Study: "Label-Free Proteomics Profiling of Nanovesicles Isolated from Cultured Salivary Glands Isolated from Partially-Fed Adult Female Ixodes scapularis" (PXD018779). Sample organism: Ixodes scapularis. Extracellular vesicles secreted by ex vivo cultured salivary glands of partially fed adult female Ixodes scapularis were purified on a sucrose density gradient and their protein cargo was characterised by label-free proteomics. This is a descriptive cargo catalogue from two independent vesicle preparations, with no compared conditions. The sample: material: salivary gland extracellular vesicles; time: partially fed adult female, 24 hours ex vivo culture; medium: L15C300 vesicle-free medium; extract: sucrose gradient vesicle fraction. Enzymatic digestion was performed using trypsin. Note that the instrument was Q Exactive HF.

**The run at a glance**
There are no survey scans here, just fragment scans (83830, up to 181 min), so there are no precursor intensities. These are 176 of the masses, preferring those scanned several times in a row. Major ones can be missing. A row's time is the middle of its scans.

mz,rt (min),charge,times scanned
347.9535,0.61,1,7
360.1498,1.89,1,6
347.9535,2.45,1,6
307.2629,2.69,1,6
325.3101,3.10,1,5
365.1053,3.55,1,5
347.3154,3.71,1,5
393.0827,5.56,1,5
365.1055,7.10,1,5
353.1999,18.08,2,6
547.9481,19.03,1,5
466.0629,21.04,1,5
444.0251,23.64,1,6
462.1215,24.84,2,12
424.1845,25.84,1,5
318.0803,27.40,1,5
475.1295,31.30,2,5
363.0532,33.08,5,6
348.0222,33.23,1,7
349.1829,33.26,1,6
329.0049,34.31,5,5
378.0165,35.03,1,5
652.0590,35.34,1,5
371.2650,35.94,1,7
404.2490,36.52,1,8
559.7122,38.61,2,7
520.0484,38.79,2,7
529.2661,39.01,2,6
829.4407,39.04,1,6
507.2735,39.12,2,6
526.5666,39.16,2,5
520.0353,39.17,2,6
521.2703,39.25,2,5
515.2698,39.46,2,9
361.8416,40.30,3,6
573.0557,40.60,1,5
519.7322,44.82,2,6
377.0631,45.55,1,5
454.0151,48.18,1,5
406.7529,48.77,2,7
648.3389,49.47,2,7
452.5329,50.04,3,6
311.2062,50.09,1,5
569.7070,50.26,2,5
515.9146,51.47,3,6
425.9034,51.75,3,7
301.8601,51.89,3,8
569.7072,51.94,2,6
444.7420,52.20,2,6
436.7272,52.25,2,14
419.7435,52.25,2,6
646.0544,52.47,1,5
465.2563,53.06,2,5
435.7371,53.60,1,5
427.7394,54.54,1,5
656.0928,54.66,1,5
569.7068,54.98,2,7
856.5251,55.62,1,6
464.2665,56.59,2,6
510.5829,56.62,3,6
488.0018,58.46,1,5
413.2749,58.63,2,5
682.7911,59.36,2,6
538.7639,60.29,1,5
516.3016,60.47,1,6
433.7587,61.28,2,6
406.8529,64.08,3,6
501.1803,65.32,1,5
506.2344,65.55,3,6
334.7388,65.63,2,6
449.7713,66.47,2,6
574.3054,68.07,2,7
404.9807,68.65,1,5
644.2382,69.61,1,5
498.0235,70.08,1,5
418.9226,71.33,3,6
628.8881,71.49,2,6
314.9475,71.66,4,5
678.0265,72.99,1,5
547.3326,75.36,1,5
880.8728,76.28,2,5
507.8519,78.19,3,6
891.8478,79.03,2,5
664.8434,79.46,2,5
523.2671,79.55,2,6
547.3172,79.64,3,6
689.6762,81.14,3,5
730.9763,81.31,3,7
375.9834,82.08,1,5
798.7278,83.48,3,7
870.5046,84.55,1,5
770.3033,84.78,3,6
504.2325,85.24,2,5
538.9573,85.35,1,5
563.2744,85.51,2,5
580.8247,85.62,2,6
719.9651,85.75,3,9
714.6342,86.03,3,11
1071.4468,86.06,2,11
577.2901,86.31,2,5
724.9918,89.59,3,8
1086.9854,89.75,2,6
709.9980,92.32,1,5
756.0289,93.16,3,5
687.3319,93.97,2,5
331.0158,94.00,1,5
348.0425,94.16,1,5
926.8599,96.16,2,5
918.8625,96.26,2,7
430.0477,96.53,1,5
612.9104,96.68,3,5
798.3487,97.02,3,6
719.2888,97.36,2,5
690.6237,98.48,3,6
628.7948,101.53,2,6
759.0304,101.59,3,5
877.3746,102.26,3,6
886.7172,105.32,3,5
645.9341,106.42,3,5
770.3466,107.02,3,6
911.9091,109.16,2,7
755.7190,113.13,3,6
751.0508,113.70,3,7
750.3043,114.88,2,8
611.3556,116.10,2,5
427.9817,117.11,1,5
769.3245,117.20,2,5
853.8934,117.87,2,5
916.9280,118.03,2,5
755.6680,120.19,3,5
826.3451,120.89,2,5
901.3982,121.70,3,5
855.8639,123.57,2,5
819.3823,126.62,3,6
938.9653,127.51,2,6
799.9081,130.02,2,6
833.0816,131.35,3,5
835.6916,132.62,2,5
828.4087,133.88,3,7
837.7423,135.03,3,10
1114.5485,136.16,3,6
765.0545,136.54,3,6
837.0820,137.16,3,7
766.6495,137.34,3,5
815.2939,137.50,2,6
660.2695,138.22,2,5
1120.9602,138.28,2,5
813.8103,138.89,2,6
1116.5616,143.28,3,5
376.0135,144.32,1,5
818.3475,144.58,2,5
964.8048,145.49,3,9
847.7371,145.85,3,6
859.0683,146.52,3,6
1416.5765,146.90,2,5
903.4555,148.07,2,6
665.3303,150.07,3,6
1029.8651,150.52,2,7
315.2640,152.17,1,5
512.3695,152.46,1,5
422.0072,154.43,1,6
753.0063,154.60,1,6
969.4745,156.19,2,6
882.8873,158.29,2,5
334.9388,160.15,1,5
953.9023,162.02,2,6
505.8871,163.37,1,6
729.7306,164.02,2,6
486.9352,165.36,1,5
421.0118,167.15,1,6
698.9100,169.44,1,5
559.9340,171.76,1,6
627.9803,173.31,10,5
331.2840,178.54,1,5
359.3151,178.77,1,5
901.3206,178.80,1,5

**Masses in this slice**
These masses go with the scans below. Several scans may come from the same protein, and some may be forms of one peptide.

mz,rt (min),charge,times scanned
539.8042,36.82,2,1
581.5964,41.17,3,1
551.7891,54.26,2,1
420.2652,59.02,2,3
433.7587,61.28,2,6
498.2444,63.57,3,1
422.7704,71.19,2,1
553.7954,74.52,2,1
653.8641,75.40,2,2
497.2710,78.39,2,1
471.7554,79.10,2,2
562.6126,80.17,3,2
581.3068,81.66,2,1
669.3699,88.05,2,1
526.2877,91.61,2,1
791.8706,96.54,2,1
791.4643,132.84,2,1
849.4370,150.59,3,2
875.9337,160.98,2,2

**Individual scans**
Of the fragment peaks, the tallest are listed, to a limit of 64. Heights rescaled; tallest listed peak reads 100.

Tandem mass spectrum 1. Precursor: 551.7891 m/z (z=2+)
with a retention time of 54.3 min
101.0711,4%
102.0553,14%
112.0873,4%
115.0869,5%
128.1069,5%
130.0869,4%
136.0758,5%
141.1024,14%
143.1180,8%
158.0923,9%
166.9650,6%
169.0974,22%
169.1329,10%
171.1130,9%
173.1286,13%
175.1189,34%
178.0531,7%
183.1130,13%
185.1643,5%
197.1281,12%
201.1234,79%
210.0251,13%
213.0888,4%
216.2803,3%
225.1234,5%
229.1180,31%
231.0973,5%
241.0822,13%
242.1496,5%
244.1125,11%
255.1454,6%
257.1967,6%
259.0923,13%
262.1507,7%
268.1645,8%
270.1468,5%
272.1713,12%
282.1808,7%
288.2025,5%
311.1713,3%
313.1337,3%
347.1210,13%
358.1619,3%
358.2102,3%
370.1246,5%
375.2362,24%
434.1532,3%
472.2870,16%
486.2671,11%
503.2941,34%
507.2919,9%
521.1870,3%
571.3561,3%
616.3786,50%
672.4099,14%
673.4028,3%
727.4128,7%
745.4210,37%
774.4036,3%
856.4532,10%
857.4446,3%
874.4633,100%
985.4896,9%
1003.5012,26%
Marked peaks: imm. Q (101.07); imm. E (102.06); imm. R-NH3 (112.09); y1-NH3 (158.09); y1 (175.12); a2 (201.12); b2 (229.12); int(EE-CO) (231.10); int(EE-H2O) (241.08); int(IQ) (242.15); int(EE) (259.09); y2 (288.20); b3 (358.16); y3-NH3 (358.21); y3 (375.24); y4-NH3 (486.27); y4 (503.29); y5 (616.38); y6-H2O (727.41); y6 (745.42); y7-H2O (856.45); y7-NH3 (857.44); y7 (874.46); y8-H2O (985.49); y8 (1003.50)
Best match: VEEEIQSLR 0.99

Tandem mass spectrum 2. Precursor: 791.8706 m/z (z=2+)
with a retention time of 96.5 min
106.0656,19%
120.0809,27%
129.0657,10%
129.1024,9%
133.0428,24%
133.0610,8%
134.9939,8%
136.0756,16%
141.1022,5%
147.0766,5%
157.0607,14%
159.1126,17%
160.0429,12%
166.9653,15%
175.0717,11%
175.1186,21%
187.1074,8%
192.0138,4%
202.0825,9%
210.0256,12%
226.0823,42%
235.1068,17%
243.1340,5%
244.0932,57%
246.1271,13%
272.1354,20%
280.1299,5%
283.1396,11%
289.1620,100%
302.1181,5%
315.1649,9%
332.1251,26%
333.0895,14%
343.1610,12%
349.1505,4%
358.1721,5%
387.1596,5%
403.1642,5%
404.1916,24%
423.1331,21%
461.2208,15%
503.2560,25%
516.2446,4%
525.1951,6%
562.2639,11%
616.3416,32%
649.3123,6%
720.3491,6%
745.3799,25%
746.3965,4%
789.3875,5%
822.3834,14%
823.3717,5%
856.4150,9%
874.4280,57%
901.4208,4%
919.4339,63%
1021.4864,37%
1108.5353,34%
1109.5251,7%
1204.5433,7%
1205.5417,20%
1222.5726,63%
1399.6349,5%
Marked peaks: imm. F (120.08); a2 (147.08); b2-H2O (157.06); int(SV-CO) (159.11); b2 (175.07); y1 (175.12); int(SV) (187.11); int(NS) (202.08); int(SF) (235.11); int(EI) (243.13); b3-H2O (244.09); y2-NH3 (272.14); y2 (289.16); b4-H2O (343.16); int(NSF) (349.15); y3-NH3 (387.16); y3 (404.19); y4 (503.26); y5 (616.34); y6 (745.38); y7-H2O (856.42); y7 (874.43); y8 (1021.49); y9 (1108.54); y10-H2O (1204.54); y10-NH3 (1205.54); y10 (1222.57)
Best match: SSSVNSFEEIVDNR 0.99

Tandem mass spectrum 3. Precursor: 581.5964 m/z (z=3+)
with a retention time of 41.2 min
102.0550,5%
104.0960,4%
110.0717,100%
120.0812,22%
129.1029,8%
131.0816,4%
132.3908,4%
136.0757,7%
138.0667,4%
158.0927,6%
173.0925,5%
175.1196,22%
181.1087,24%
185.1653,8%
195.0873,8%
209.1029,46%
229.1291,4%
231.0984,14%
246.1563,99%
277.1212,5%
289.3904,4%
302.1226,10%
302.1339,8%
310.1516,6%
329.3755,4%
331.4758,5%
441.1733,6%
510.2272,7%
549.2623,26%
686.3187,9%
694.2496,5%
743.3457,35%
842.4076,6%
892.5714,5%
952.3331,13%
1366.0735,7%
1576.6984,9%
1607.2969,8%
Marked peaks: imm. E (102.06); imm. H (110.07); imm. F (120.08); y1-NH3 (158.09); int(AT) (173.09); y1 (175.12); a2 (181.11); int(GH) (195.09); b2 (209.10); y2-NH3 (229.13); int(TE) (231.10); y2 (246.16); int(ATE) (302.13); b3 (310.15); int(HSTD) (441.17); b5 (510.23); y5 (549.26); y6 (686.32); y7 (743.35); y8 (842.41)
Best match: HATEAFEDVGHSTDAR 0.99

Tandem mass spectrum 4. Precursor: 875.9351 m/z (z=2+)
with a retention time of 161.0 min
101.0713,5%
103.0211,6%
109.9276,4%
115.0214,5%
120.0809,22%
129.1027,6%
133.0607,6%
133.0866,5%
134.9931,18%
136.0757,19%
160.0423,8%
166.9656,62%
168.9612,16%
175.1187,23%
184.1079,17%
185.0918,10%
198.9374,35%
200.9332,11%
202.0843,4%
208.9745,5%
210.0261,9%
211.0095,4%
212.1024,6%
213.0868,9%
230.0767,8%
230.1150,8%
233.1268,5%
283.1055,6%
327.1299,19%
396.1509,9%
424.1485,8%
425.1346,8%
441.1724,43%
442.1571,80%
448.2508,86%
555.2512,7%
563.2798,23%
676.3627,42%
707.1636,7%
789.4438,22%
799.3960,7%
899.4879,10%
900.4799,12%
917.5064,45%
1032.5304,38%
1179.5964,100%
Marked peaks: a1 (101.07); imm. F (120.08); y1 (175.12); b2-H2O (212.10); b2-NH3 (213.09); int(ND) (230.08); b2 (230.12); b3-NH3 (327.13); b4-H2O (441.17); b4-NH3 (442.16); y4 (448.25); y5 (563.28); y6 (676.36); y7 (789.44); y8-H2O (899.49); y8-NH3 (900.48); y8 (917.51); y9 (1032.53); y10 (1179.60)
Best match: QTNDIFDQILDSVSR 0.99

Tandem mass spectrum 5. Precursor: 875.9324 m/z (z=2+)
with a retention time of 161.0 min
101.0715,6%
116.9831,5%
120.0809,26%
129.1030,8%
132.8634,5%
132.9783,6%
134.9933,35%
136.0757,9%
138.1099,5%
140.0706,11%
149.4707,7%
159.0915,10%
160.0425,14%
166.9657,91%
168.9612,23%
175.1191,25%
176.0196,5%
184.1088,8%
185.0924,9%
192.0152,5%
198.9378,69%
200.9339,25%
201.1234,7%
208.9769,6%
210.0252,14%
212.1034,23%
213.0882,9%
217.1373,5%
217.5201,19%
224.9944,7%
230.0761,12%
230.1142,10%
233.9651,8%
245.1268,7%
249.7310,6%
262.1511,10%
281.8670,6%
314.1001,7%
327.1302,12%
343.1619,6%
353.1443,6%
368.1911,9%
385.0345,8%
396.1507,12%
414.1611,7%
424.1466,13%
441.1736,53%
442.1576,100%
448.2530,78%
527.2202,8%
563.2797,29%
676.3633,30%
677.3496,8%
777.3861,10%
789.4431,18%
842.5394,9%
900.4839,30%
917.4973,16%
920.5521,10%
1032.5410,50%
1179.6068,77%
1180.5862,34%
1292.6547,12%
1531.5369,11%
The same precursor as scan 4 and at about the same time. The peaks in common include scan 4's b2, y1, y4, y5, y6, y7, y9 and y10.
Marked peaks: a1 (101.07); imm. F (120.08); y1 (175.12); b2-H2O (212.10); b2-NH3 (213.09); int(ND) (230.08); b2 (230.11); y2-NH3 (245.13); y2 (262.15); b3-NH3 (327.13); int(NDI) (343.16); b4-H2O (441.17); b4-NH3 (442.16); y4 (448.25); y5 (563.28); y6 (676.36); y7 (789.44); y8-NH3 (900.48); y9 (1032.54); y10 (1179.61)
Best match: QTNDIFDQILDSVSR 0.99

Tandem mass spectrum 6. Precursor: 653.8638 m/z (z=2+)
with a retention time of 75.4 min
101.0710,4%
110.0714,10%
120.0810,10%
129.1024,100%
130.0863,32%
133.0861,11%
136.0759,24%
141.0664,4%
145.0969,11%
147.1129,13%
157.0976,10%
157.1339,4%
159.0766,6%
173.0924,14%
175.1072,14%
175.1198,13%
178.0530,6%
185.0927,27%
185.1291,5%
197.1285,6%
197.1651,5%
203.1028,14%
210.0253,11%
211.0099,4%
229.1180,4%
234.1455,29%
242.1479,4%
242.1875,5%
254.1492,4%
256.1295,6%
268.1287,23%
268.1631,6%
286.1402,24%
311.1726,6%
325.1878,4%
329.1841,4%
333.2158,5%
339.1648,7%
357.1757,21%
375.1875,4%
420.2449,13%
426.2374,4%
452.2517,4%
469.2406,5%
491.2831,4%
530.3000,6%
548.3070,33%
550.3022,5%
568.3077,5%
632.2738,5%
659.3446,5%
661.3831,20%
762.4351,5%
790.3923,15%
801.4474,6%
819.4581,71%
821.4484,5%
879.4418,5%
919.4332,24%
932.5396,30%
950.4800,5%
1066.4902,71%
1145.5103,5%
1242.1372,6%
Marked peaks: y1-H2O (129.10); y1-NH3 (130.09); int(GT-H2O) (141.07); int(TA-CO) (145.10); y1 (147.11); int(AL-CO) (157.13); int(GT) (159.08); int(TA) (173.09); a2 (175.11); b2-H2O (185.09); int(AL) (185.13); b2 (203.10); y2 (234.15); int(ALG) (242.15); b3-H2O (286.14); int(GTLG) (329.18); y3 (333.22); b4-H2O (357.18); b4 (375.19); y4 (420.24); y5 (491.28); y6-H2O (530.30); y6 (548.31); y7 (661.38); y8 (762.44); y9-H2O (801.45); y9 (819.46); y10 (932.54)
Best match: TTTALGTLGASVSK 0.99

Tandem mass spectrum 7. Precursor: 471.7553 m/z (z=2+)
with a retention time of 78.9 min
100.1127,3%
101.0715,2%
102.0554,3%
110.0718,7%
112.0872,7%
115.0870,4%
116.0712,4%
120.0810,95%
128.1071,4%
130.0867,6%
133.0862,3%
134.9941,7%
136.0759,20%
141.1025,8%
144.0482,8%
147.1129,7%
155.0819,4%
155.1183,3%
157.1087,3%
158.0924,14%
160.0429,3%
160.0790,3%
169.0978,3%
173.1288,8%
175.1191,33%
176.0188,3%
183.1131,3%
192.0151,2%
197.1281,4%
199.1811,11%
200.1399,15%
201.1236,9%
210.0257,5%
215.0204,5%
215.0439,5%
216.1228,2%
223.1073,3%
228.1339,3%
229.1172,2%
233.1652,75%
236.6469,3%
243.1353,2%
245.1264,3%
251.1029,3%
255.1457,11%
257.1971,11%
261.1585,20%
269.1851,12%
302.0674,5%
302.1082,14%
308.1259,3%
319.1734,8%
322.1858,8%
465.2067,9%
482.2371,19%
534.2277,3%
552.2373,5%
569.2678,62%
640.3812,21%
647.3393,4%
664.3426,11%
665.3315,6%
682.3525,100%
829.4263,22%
Marked peaks: imm. R-NH3 (112.09); imm. F (120.08); imm. Y (136.08); y1-H2O (157.11); y1-NH3 (158.09); int(LS-CO) (173.13); y1 (175.12); int(LS-H2O) (183.11); int(LS) (201.12); int(SY-CO) (223.11); a2 (233.17); y2-NH3 (245.13); int(SY) (251.10); b2 (261.16); int(SYG) (308.13); y3 (319.17); y4-NH3 (465.21); y4 (482.24); y5-NH3 (552.24); y5 (569.27); y6-H2O (664.34); y6-NH3 (665.33); y6 (682.35); y7 (829.43)
Best match: LFLSYGSR 0.99

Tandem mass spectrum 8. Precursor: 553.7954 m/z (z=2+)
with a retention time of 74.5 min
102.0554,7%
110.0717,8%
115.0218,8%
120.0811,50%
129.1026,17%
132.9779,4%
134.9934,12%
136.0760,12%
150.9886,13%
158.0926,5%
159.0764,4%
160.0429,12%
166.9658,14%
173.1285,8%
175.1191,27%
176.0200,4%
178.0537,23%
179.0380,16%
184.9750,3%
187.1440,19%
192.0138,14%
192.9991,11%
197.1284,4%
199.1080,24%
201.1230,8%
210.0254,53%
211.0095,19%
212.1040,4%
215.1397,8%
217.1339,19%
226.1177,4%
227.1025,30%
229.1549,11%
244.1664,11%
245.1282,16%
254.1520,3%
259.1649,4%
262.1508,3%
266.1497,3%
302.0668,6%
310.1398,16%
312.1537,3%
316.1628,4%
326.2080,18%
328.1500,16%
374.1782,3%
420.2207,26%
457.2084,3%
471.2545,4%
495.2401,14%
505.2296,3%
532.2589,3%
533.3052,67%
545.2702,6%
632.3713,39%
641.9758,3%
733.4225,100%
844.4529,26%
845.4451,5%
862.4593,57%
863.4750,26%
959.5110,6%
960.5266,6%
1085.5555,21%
Marked peaks: imm. E (102.06); imm. F (120.08); y1-NH3 (158.09); int(SA) (159.08); int(TV-CO) (173.13); y1 (175.12); int(PE-CO) (199.11); int(TV) (201.12); a2 (217.13); int(PE) (227.10); b2 (245.13); y2 (262.15); int(PET-H2O) (310.14); y3-NH3 (316.16); int(PET) (328.15); y4 (420.22); b4-H2O (457.21); y9-H2O(2+) (471.25); y5 (533.31); y6 (632.37); y7 (733.42); y8-H2O (844.45); b8 (845.45); y8 (862.46); y9 (959.51)
Best match: FPETVLSASR 0.99

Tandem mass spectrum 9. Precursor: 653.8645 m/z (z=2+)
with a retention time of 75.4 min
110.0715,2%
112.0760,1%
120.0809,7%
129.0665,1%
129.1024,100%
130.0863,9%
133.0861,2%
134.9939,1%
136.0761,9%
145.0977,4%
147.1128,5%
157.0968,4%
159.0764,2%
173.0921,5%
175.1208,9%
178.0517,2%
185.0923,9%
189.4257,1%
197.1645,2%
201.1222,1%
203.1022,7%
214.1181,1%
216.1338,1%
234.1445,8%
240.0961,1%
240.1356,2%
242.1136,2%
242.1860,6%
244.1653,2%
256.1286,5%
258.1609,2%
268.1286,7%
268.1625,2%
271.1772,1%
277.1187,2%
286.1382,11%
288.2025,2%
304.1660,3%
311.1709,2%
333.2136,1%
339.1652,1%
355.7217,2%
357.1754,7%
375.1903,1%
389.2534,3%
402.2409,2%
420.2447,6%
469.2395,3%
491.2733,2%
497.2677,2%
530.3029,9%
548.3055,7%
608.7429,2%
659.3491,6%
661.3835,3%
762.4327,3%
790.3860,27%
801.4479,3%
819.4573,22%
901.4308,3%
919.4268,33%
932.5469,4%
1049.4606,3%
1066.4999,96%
The same precursor as scan 6 and at about the same time. Shared peaks include scan 6's y3, y4, y5, y6, y7, y8, y9 and y10.
Marked peaks: y1-H2O (129.10); y1-NH3 (130.09); y1 (147.11); b2-H2O (185.09); b2 (203.10); y2-H2O (216.13); y2 (234.14); b3-H2O (286.14); y3 (333.21); b4-H2O (357.18); b4 (375.19); y4-H2O (402.24); y4 (420.24); y5 (491.27); y6 (548.31); y7 (661.38); y8 (762.43); y9-H2O (801.45); y9 (819.46); y10 (932.55)
Best match: TTTALGTLGASVSK 0.99
Probably mixed in: IKFEMEQNLR (2+), giving y1 (175.12); b2 (242.19); y2 (288.20); b3 (389.25); y4 (530.30); y5 (659.35); y6 (790.39); y7 (919.43); y8 (1066.50)

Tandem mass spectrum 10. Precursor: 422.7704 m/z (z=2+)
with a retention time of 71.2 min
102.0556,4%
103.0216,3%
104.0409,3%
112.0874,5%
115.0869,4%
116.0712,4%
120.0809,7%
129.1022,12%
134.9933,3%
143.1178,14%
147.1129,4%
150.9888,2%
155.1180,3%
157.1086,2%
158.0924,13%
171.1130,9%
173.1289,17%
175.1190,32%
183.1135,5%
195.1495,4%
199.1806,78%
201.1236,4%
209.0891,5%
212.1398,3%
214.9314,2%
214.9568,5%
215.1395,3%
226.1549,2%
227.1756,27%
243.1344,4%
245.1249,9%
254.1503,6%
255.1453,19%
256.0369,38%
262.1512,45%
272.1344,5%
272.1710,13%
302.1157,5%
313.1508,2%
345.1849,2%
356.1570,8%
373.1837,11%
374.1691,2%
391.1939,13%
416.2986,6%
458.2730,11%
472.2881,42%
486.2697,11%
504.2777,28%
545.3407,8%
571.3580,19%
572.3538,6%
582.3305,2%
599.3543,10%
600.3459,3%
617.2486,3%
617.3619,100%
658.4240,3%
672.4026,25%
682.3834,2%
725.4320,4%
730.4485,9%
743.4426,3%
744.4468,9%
Marked peaks: no assignments
Best match: unidentified

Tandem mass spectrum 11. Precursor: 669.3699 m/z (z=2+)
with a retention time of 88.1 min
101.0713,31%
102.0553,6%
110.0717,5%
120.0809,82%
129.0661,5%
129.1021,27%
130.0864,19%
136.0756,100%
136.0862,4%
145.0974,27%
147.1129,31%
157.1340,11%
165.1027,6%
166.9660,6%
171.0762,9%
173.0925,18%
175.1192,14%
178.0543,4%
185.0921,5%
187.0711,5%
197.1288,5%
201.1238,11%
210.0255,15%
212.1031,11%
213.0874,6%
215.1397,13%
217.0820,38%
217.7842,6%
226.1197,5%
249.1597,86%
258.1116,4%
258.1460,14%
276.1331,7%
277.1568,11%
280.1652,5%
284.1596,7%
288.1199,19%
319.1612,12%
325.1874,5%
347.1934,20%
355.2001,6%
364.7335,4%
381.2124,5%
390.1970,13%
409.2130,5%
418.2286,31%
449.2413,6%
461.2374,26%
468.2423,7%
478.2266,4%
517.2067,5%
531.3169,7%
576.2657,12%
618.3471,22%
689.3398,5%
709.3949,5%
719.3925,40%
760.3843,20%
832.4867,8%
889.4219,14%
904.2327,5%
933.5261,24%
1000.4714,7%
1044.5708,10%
Marked peaks: imm. Q (101.07); imm. E (102.06); y1-H2O (129.10); y1-NH3 (130.09); imm. Y (136.08); y1 (147.11); int(TL-H2O) (197.13); int(SI) (201.12); int(TL) (215.14); a2 (249.16); y2-H2O (258.15); b2 (277.16); y3 (347.19); y4 (418.23); y5 (531.32); y6 (618.35); y7 (719.39); y8 (832.49); y9 (933.53); b10-H2O (1044.57)
Best match: YLQTLTSIAAEK 0.99

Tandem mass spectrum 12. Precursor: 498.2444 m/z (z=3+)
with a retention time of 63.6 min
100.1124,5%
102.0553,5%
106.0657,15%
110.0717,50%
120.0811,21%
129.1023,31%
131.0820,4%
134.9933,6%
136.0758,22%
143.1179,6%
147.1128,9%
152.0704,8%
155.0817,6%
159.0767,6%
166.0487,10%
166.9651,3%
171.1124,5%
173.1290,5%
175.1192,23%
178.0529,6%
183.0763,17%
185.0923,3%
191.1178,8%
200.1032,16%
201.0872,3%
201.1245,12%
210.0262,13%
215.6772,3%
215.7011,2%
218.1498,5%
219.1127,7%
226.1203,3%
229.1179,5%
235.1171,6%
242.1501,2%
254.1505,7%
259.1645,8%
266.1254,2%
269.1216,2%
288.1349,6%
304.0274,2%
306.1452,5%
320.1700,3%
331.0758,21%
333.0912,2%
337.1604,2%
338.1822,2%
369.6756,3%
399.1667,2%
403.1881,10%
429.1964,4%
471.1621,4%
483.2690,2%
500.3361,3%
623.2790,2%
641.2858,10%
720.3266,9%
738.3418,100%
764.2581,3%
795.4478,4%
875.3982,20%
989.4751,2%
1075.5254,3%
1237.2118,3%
Marked peaks: imm. E (102.06); imm. H (110.07); imm. F (120.08); imm. Y (136.08); int(SI-CO) (173.13); y1 (175.12); b2-NH3 (183.08); int(PS) (185.09); int(AF-CO) (191.12); b2 (200.10); int(SI) (201.12); int(AF) (219.11); int(HP) (235.12); y4-NH3(2+) (269.12); int(AFS-H2O) (288.13); int(AFS) (306.15); int(SIH-H2O) (320.17); int(SIH) (338.18); y6(2+) (369.68); y7-H2O(2+) (429.20); y5-H2O (623.28); y5 (641.29); y6-H2O (720.33); y6 (738.34); y7 (875.40); y9 (1075.53)
Best match: AQAFSIHPSYSER 0.99

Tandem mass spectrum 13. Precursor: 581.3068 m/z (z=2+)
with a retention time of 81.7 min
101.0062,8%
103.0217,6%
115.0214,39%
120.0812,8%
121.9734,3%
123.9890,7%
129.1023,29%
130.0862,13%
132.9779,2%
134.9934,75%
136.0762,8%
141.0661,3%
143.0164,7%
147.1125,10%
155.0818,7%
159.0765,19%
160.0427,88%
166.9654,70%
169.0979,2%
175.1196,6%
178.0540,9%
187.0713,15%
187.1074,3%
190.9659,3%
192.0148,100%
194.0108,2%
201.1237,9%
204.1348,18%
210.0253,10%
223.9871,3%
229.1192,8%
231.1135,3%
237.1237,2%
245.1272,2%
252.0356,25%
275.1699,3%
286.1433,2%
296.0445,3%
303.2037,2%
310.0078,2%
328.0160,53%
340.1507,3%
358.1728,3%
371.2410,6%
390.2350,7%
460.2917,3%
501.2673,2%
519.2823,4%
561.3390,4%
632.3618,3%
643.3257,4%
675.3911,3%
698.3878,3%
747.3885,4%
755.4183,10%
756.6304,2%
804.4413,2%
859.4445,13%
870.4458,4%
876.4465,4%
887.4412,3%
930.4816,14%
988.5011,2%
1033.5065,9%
Marked peaks: imm. F (120.08); y1-H2O (129.10); y1-NH3 (130.09); y1 (147.11); y2-NH3 (187.11); y2 (204.13); a2 (231.11); y3 (275.17); b3 (358.17); y5 (519.28); b5 (643.33); y6 (675.39); y7 (804.44); a7 (859.44); b7 (887.44)
Best match: (pyro)-QFVERPFAGK 0.90
Probably mixed in: DAVEDLESVGK (2+), giving b2 (187.07); y3 (303.20); y4 (390.24); y6 (632.36); y7 (747.39)

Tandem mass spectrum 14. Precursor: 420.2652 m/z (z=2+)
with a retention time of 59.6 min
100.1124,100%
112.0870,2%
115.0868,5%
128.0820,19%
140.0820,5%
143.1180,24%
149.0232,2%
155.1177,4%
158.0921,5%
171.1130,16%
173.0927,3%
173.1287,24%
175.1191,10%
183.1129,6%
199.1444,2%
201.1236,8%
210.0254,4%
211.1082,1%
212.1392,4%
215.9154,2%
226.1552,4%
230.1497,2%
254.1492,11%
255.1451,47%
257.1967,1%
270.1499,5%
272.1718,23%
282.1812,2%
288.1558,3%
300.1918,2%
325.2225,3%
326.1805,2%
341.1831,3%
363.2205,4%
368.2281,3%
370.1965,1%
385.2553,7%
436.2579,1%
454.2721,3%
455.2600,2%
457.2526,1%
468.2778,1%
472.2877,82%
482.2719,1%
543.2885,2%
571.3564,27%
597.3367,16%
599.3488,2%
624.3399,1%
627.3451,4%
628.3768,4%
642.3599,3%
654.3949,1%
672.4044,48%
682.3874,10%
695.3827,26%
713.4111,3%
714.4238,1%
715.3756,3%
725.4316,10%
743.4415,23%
Marked peaks: imm. R-NH3 (112.09); y1-NH3 (158.09); y1 (175.12); y2-NH3 (255.15); y2 (272.17); int(KDP) (341.18); y6(2+) (363.22); y3-NH3 (368.23); y3 (385.26); b4-H2O (436.26); y5 (597.34); y6 (725.43)
Best match: LKDPLPR selected as M+1 0.70

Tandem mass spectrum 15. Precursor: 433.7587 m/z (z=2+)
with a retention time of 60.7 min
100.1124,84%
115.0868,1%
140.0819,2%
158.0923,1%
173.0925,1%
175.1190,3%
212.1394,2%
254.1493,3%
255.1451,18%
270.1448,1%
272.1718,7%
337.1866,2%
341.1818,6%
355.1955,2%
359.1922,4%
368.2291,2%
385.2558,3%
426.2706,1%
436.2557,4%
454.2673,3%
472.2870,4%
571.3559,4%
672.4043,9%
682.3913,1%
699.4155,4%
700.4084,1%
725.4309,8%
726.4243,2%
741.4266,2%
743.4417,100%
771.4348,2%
Marked peaks: y1-NH3 (158.09); y1 (175.12); y2-NH3 (255.15); y2 (272.17); y3-NH3 (368.23); y3 (385.26); y6 (682.39)
Best match: ALPAELPR 0.80

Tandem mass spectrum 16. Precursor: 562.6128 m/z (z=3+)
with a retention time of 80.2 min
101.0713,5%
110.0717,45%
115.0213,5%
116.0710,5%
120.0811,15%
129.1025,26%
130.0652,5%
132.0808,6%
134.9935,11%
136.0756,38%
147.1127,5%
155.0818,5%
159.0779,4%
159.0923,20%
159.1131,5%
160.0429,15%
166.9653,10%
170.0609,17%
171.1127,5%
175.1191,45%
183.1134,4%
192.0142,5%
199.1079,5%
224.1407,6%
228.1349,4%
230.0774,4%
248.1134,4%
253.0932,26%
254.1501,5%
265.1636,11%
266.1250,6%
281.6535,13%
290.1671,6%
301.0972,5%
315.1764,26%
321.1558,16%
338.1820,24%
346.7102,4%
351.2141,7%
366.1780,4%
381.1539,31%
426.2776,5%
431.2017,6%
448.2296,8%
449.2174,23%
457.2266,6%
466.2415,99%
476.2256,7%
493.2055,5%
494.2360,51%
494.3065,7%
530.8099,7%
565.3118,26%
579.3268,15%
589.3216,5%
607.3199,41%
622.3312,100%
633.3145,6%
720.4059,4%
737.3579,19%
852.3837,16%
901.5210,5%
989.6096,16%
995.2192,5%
Marked peaks: imm. Q (101.07); imm. H (110.07); imm. Y (136.08); b2 (171.11); y1 (175.12); b3-H2O (224.14); int(LN) (228.13); int(ND) (230.08); int(HD) (253.09); int(GAH) (266.13); y2-NH3 (321.16); y2 (338.18); int(HDL) (366.18); int(GAHD) (381.15); y3-H2O (448.23); y3-NH3 (449.22); y3 (466.24); b5-H2O (476.23); b5 (494.24); y4 (565.31); a6 (579.33); b6 (607.32); y5 (622.33); b7 (720.41); y6 (737.36); y7 (852.38)
Best match: IGAHDLLNDDGVQYR 0.99

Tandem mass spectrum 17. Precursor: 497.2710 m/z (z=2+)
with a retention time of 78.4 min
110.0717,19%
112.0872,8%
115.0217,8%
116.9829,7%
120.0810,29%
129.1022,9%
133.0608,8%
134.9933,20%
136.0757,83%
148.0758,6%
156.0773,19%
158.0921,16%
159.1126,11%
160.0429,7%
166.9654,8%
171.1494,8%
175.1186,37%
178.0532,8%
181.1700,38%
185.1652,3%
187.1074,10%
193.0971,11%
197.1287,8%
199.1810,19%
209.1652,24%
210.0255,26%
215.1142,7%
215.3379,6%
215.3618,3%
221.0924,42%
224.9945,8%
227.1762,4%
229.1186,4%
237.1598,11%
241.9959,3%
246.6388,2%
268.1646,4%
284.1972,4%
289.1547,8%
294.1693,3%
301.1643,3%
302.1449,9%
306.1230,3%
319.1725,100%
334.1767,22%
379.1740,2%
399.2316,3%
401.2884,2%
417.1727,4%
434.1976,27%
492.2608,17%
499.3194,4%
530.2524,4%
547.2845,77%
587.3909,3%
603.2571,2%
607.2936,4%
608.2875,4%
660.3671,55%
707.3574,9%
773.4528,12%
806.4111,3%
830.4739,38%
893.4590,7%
Marked peaks: imm. R-NH3 (112.09); imm. Y (136.08); y1-NH3 (158.09); y1 (175.12); a2 (193.10); int(LI-CO) (199.18); y2-NH3 (215.11); b2 (221.09); int(LI) (227.18); int(LD) (229.12); int(GLI) (284.20); y3-H2O (301.16); y3-NH3 (302.14); y3 (319.17); b3 (334.18); y4-NH3 (417.17); y4 (434.20); y5-NH3 (530.25); y5 (547.28); y6 (660.37); y7 (773.45); y8 (830.47)
Best match: YGLILDSGR 0.99

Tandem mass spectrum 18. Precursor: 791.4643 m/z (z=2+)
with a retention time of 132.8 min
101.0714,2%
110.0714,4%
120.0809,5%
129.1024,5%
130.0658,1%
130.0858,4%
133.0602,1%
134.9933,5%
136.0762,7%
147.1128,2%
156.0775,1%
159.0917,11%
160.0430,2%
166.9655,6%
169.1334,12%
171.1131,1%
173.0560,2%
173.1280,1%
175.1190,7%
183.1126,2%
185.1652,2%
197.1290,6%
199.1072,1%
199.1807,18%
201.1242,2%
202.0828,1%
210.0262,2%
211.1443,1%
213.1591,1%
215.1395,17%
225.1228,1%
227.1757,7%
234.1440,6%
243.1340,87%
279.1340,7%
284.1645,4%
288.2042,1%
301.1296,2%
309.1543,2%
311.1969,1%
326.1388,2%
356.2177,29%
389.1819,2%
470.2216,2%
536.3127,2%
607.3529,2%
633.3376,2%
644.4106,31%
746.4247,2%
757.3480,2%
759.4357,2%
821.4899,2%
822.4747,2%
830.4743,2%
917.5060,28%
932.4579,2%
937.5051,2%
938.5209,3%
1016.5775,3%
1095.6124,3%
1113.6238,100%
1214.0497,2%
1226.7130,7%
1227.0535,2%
Marked peaks: int(PV-CO) (169.13); int(GL) (171.11); y1 (175.12); int(LV-CO) (185.17); int(PV) (197.13); int(LL-CO) (199.18); int(LP) (211.14); int(LV) (213.16); a2 (215.14); b2-H2O (225.12); int(LL) (227.18); b2 (243.13); y2 (288.20); b3 (356.22); int(PVSAD) (470.22); y6 (644.41); y7 (759.44); y8 (830.47); y9 (917.51); b9 (938.52); y10 (1016.58); y11-H2O (1095.61); y11 (1113.62); y12 (1226.71)
Best match: VE(me)LLPVSADSGLVLR 0.90

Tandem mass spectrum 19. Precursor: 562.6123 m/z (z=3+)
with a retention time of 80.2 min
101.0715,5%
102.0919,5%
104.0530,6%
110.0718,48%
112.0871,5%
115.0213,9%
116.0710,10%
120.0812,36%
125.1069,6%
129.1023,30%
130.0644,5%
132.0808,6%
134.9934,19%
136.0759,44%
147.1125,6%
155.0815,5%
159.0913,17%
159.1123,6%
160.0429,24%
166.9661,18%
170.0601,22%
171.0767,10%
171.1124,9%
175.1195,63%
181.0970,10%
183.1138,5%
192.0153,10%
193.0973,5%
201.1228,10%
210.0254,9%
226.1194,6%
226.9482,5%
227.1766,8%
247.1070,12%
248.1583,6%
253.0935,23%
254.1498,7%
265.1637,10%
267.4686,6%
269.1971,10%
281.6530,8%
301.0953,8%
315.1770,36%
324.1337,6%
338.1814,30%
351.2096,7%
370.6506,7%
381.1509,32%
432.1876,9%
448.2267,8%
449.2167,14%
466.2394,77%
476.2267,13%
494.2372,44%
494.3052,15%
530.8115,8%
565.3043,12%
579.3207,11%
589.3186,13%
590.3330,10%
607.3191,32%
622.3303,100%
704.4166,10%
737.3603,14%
Same precursor as scan 16 and at about the same time. The peaks in common include scan 16's b5, b6, y1, y2, y3, y4, y5 and y6.
Marked peaks: imm. Q (101.07); imm. H (110.07); imm. R-NH3 (112.09); imm. Y (136.08); b2 (171.11); y1 (175.12); int(LL) (227.18); int(HD) (253.09); y2 (338.18); int(GAHD) (381.15); y3-H2O (448.23); y3-NH3 (449.22); y3 (466.24); b5-H2O (476.23); b5 (494.24); y4 (565.30); a6 (579.32); b6 (607.32); y5 (622.33); y6 (737.36)
Best match: IGAHDLLNDDGVQYR 0.99

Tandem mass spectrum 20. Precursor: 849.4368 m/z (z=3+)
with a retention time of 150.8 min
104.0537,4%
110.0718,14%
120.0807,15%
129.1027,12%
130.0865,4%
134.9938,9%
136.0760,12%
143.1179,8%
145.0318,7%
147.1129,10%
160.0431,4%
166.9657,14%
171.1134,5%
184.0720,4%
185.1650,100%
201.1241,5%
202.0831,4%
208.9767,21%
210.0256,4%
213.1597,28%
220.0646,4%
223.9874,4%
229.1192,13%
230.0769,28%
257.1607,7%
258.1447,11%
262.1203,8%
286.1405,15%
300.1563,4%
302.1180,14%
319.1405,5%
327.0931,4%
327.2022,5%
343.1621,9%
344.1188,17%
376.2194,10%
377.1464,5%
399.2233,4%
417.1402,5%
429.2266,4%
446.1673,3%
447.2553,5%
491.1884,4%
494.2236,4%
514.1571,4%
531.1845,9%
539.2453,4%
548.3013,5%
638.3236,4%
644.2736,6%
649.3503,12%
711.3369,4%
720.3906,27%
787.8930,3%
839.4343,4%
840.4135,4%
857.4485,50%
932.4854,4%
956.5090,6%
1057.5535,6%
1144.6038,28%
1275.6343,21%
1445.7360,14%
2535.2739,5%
Marked peaks: imm. M (104.05); imm. H (110.07); imm. F (120.08); y1-H2O (129.10); y1-NH3 (130.09); int(GI-CO) (143.12); y1 (147.11); int(GI) (171.11); a2 (185.17); int(TV) (201.12); int(ND-CO) (202.08); b2 (213.16); int(VE) (229.12); int(ND) (230.08); y2-H2O (257.16); y2-NH3 (258.14); int(NF) (262.12); int(VEG) (286.14); int(EGL) (300.16); int(NFG) (319.14); b3 (327.20); int(IND) (343.16); int(NDN) (344.12); y3 (376.22); int(DNF) (377.15); int(GIVE) (399.22); y8(2+) (429.23); y4 (447.26); int(NDNF) (491.19); b5-NH3 (539.25); y5 (548.30); y12(2+) (638.32); y6 (649.35); y7 (720.39); y15(2+) (787.89); y8-H2O (839.43); y8-NH3 (840.41); y8 (857.45); y9 (956.51); y10 (1057.55); y11 (1144.60); y12 (1275.63); y14 (1445.74)
Best match: VINDNFGIVEGLMSTVHATTATQK 0.99

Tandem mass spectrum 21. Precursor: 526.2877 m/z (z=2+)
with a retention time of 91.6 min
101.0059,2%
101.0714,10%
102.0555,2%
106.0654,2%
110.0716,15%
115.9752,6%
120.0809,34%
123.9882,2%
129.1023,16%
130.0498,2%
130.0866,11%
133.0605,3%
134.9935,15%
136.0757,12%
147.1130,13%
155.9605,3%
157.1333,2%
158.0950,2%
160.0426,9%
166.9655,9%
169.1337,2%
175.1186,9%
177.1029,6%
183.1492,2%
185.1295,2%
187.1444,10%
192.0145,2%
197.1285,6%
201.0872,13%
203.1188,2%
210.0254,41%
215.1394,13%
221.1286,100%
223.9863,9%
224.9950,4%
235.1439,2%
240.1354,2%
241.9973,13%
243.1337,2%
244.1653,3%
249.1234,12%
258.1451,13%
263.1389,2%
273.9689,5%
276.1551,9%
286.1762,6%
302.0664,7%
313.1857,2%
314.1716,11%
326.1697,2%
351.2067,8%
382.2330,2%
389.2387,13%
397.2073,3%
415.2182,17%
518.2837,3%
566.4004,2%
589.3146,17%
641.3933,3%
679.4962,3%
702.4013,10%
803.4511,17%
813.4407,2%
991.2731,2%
Marked peaks: imm. E (102.06); imm. F (120.08); y1-H2O (129.10); y1-NH3 (130.09); y1 (147.11); int(LA-CO) (157.13); int(LA) (185.13); int(TL-CO) (187.14); int(TL-H2O) (197.13); int(AE) (201.09); int(TL) (215.14); a2 (221.13); int(EI) (243.13); b2 (249.12); y2-H2O (258.15); y2 (276.16); int(TLA) (286.18); int(LAE) (314.17); y3 (389.24); int(TLAE) (415.22); y4 (518.28); y5 (589.31); y6 (702.40); y7 (803.45)
Best match: TFTLAEIEK 0.99

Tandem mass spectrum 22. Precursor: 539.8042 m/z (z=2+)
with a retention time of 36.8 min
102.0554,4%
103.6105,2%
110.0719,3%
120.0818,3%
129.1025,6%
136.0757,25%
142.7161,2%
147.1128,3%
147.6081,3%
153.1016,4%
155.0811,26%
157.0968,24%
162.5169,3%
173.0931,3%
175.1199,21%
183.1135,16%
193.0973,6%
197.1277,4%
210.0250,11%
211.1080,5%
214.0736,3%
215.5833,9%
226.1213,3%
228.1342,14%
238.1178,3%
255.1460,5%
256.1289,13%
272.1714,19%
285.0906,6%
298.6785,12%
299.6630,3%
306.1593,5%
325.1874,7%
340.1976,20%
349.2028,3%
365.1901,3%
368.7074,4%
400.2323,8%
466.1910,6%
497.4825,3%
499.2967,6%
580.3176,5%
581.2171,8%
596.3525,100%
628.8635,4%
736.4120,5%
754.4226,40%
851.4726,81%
Marked peaks: int(PG) (155.08); y1 (175.12); int(PV) (197.13); b2-NH3 (211.11); b2 (228.13); int(PGT-H2O) (238.12); y2-NH3 (255.15); int(PGT) (256.13); y2 (272.17); y5(2+) (298.68); b3 (325.19); y6-H2O(2+) (340.20); y6(2+) (349.20); y7-H2O(2+) (368.71); y3 (400.23); y4 (499.30); y5 (596.35); y7-H2O (736.41); y7 (754.42); y8 (851.47)
Best match: INPGTPVQPR 0.99

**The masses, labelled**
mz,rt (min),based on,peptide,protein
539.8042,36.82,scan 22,INPGTPVQPR,Putative ras-related protein rab-1a (A0A4D5RBA2)
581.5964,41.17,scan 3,HATEAFEDVGHSTDAR,Cytochrome b5 (A0A4D5S1W3)
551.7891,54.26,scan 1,VEEEIQSLR,Putative tumor protein d52 family (A0A4D5RLR0)
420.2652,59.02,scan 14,LKDPLPR selected as M+1 (uncertain),-
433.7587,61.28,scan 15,ALPAELPR (uncertain),-
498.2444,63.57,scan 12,AQAFSIHPSYSER,Putative serine protease (A0A4D5RGW6)
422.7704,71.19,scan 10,unknown,-
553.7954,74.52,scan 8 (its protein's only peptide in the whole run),FPETVLSASR,Small ribosomal subunit protein RACK1 (Q4PM32) (rests on one peptide)
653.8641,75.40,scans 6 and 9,TTTALGTLGASVSK,Putative tumor protein d52 family (A0A4D5RLR0)
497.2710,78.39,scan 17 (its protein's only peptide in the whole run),YGLILDSGR,"Secreted protein, putative (B7PWL9) (rests on one peptide)"
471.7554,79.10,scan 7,LFLSYGSR,Cytochrome b5 (A0A4D5S1W3)
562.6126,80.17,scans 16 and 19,IGAHDLLNDDGVQYR,Putative serine protease (A0A4D5RGW6)
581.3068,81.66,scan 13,(pyro)-QFVERPFAGK,Putative vitellogenin-2 (A0A4D5RG15)
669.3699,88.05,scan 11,YLQTLTSIAAEK,Putative prohibitins and stomatins of the pid superfamily protein (A0A4D5RMH4)
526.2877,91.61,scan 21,TFTLAEIEK,Cytochrome b5 (A0A4D5S1W3)
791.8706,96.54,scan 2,SSSVNSFEEIVDNR,Putative tumor protein d52 family (A0A4D5RLR0)
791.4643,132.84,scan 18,VE(me)LLPVSADSGLVLR,Putative vitellogenin-2 (A0A4D5RG15)
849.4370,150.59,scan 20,VINDNFGIVEGLMSTVHATTATQK,Glyceraldehyde-3-phosphate dehydrogenase (B7PKP9)
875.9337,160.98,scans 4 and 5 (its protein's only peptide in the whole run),QTNDIFDQILDSVSR,"Secreted protein, putative (B7Q135) (rests on one peptide)"

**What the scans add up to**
- Scans 1, 2, 6 and 9: 3 peptides of Putative tumor protein d52 family (A0A4D5RLR0). These scans cover residues 63-71, 147-160 and 193-206 of its 227 residues.
- Scans 3, 7 and 21: 3 peptides of Cytochrome b5 (A0A4D5S1W3). These scans cover residues 30-38, 77-92 and 149-156 of its 157 residues.
- Scans 12, 16 and 19: 2 peptides of Putative serine protease (A0A4D5RGW6). These scans cover residues 269-283 and 285-297 of its 456 residues.
- Scans 13 and 18: 2 peptides of Putative vitellogenin-2 (A0A4D5RG15). These scans cover residues 95-104 and 1417-1431 of its 1537 residues.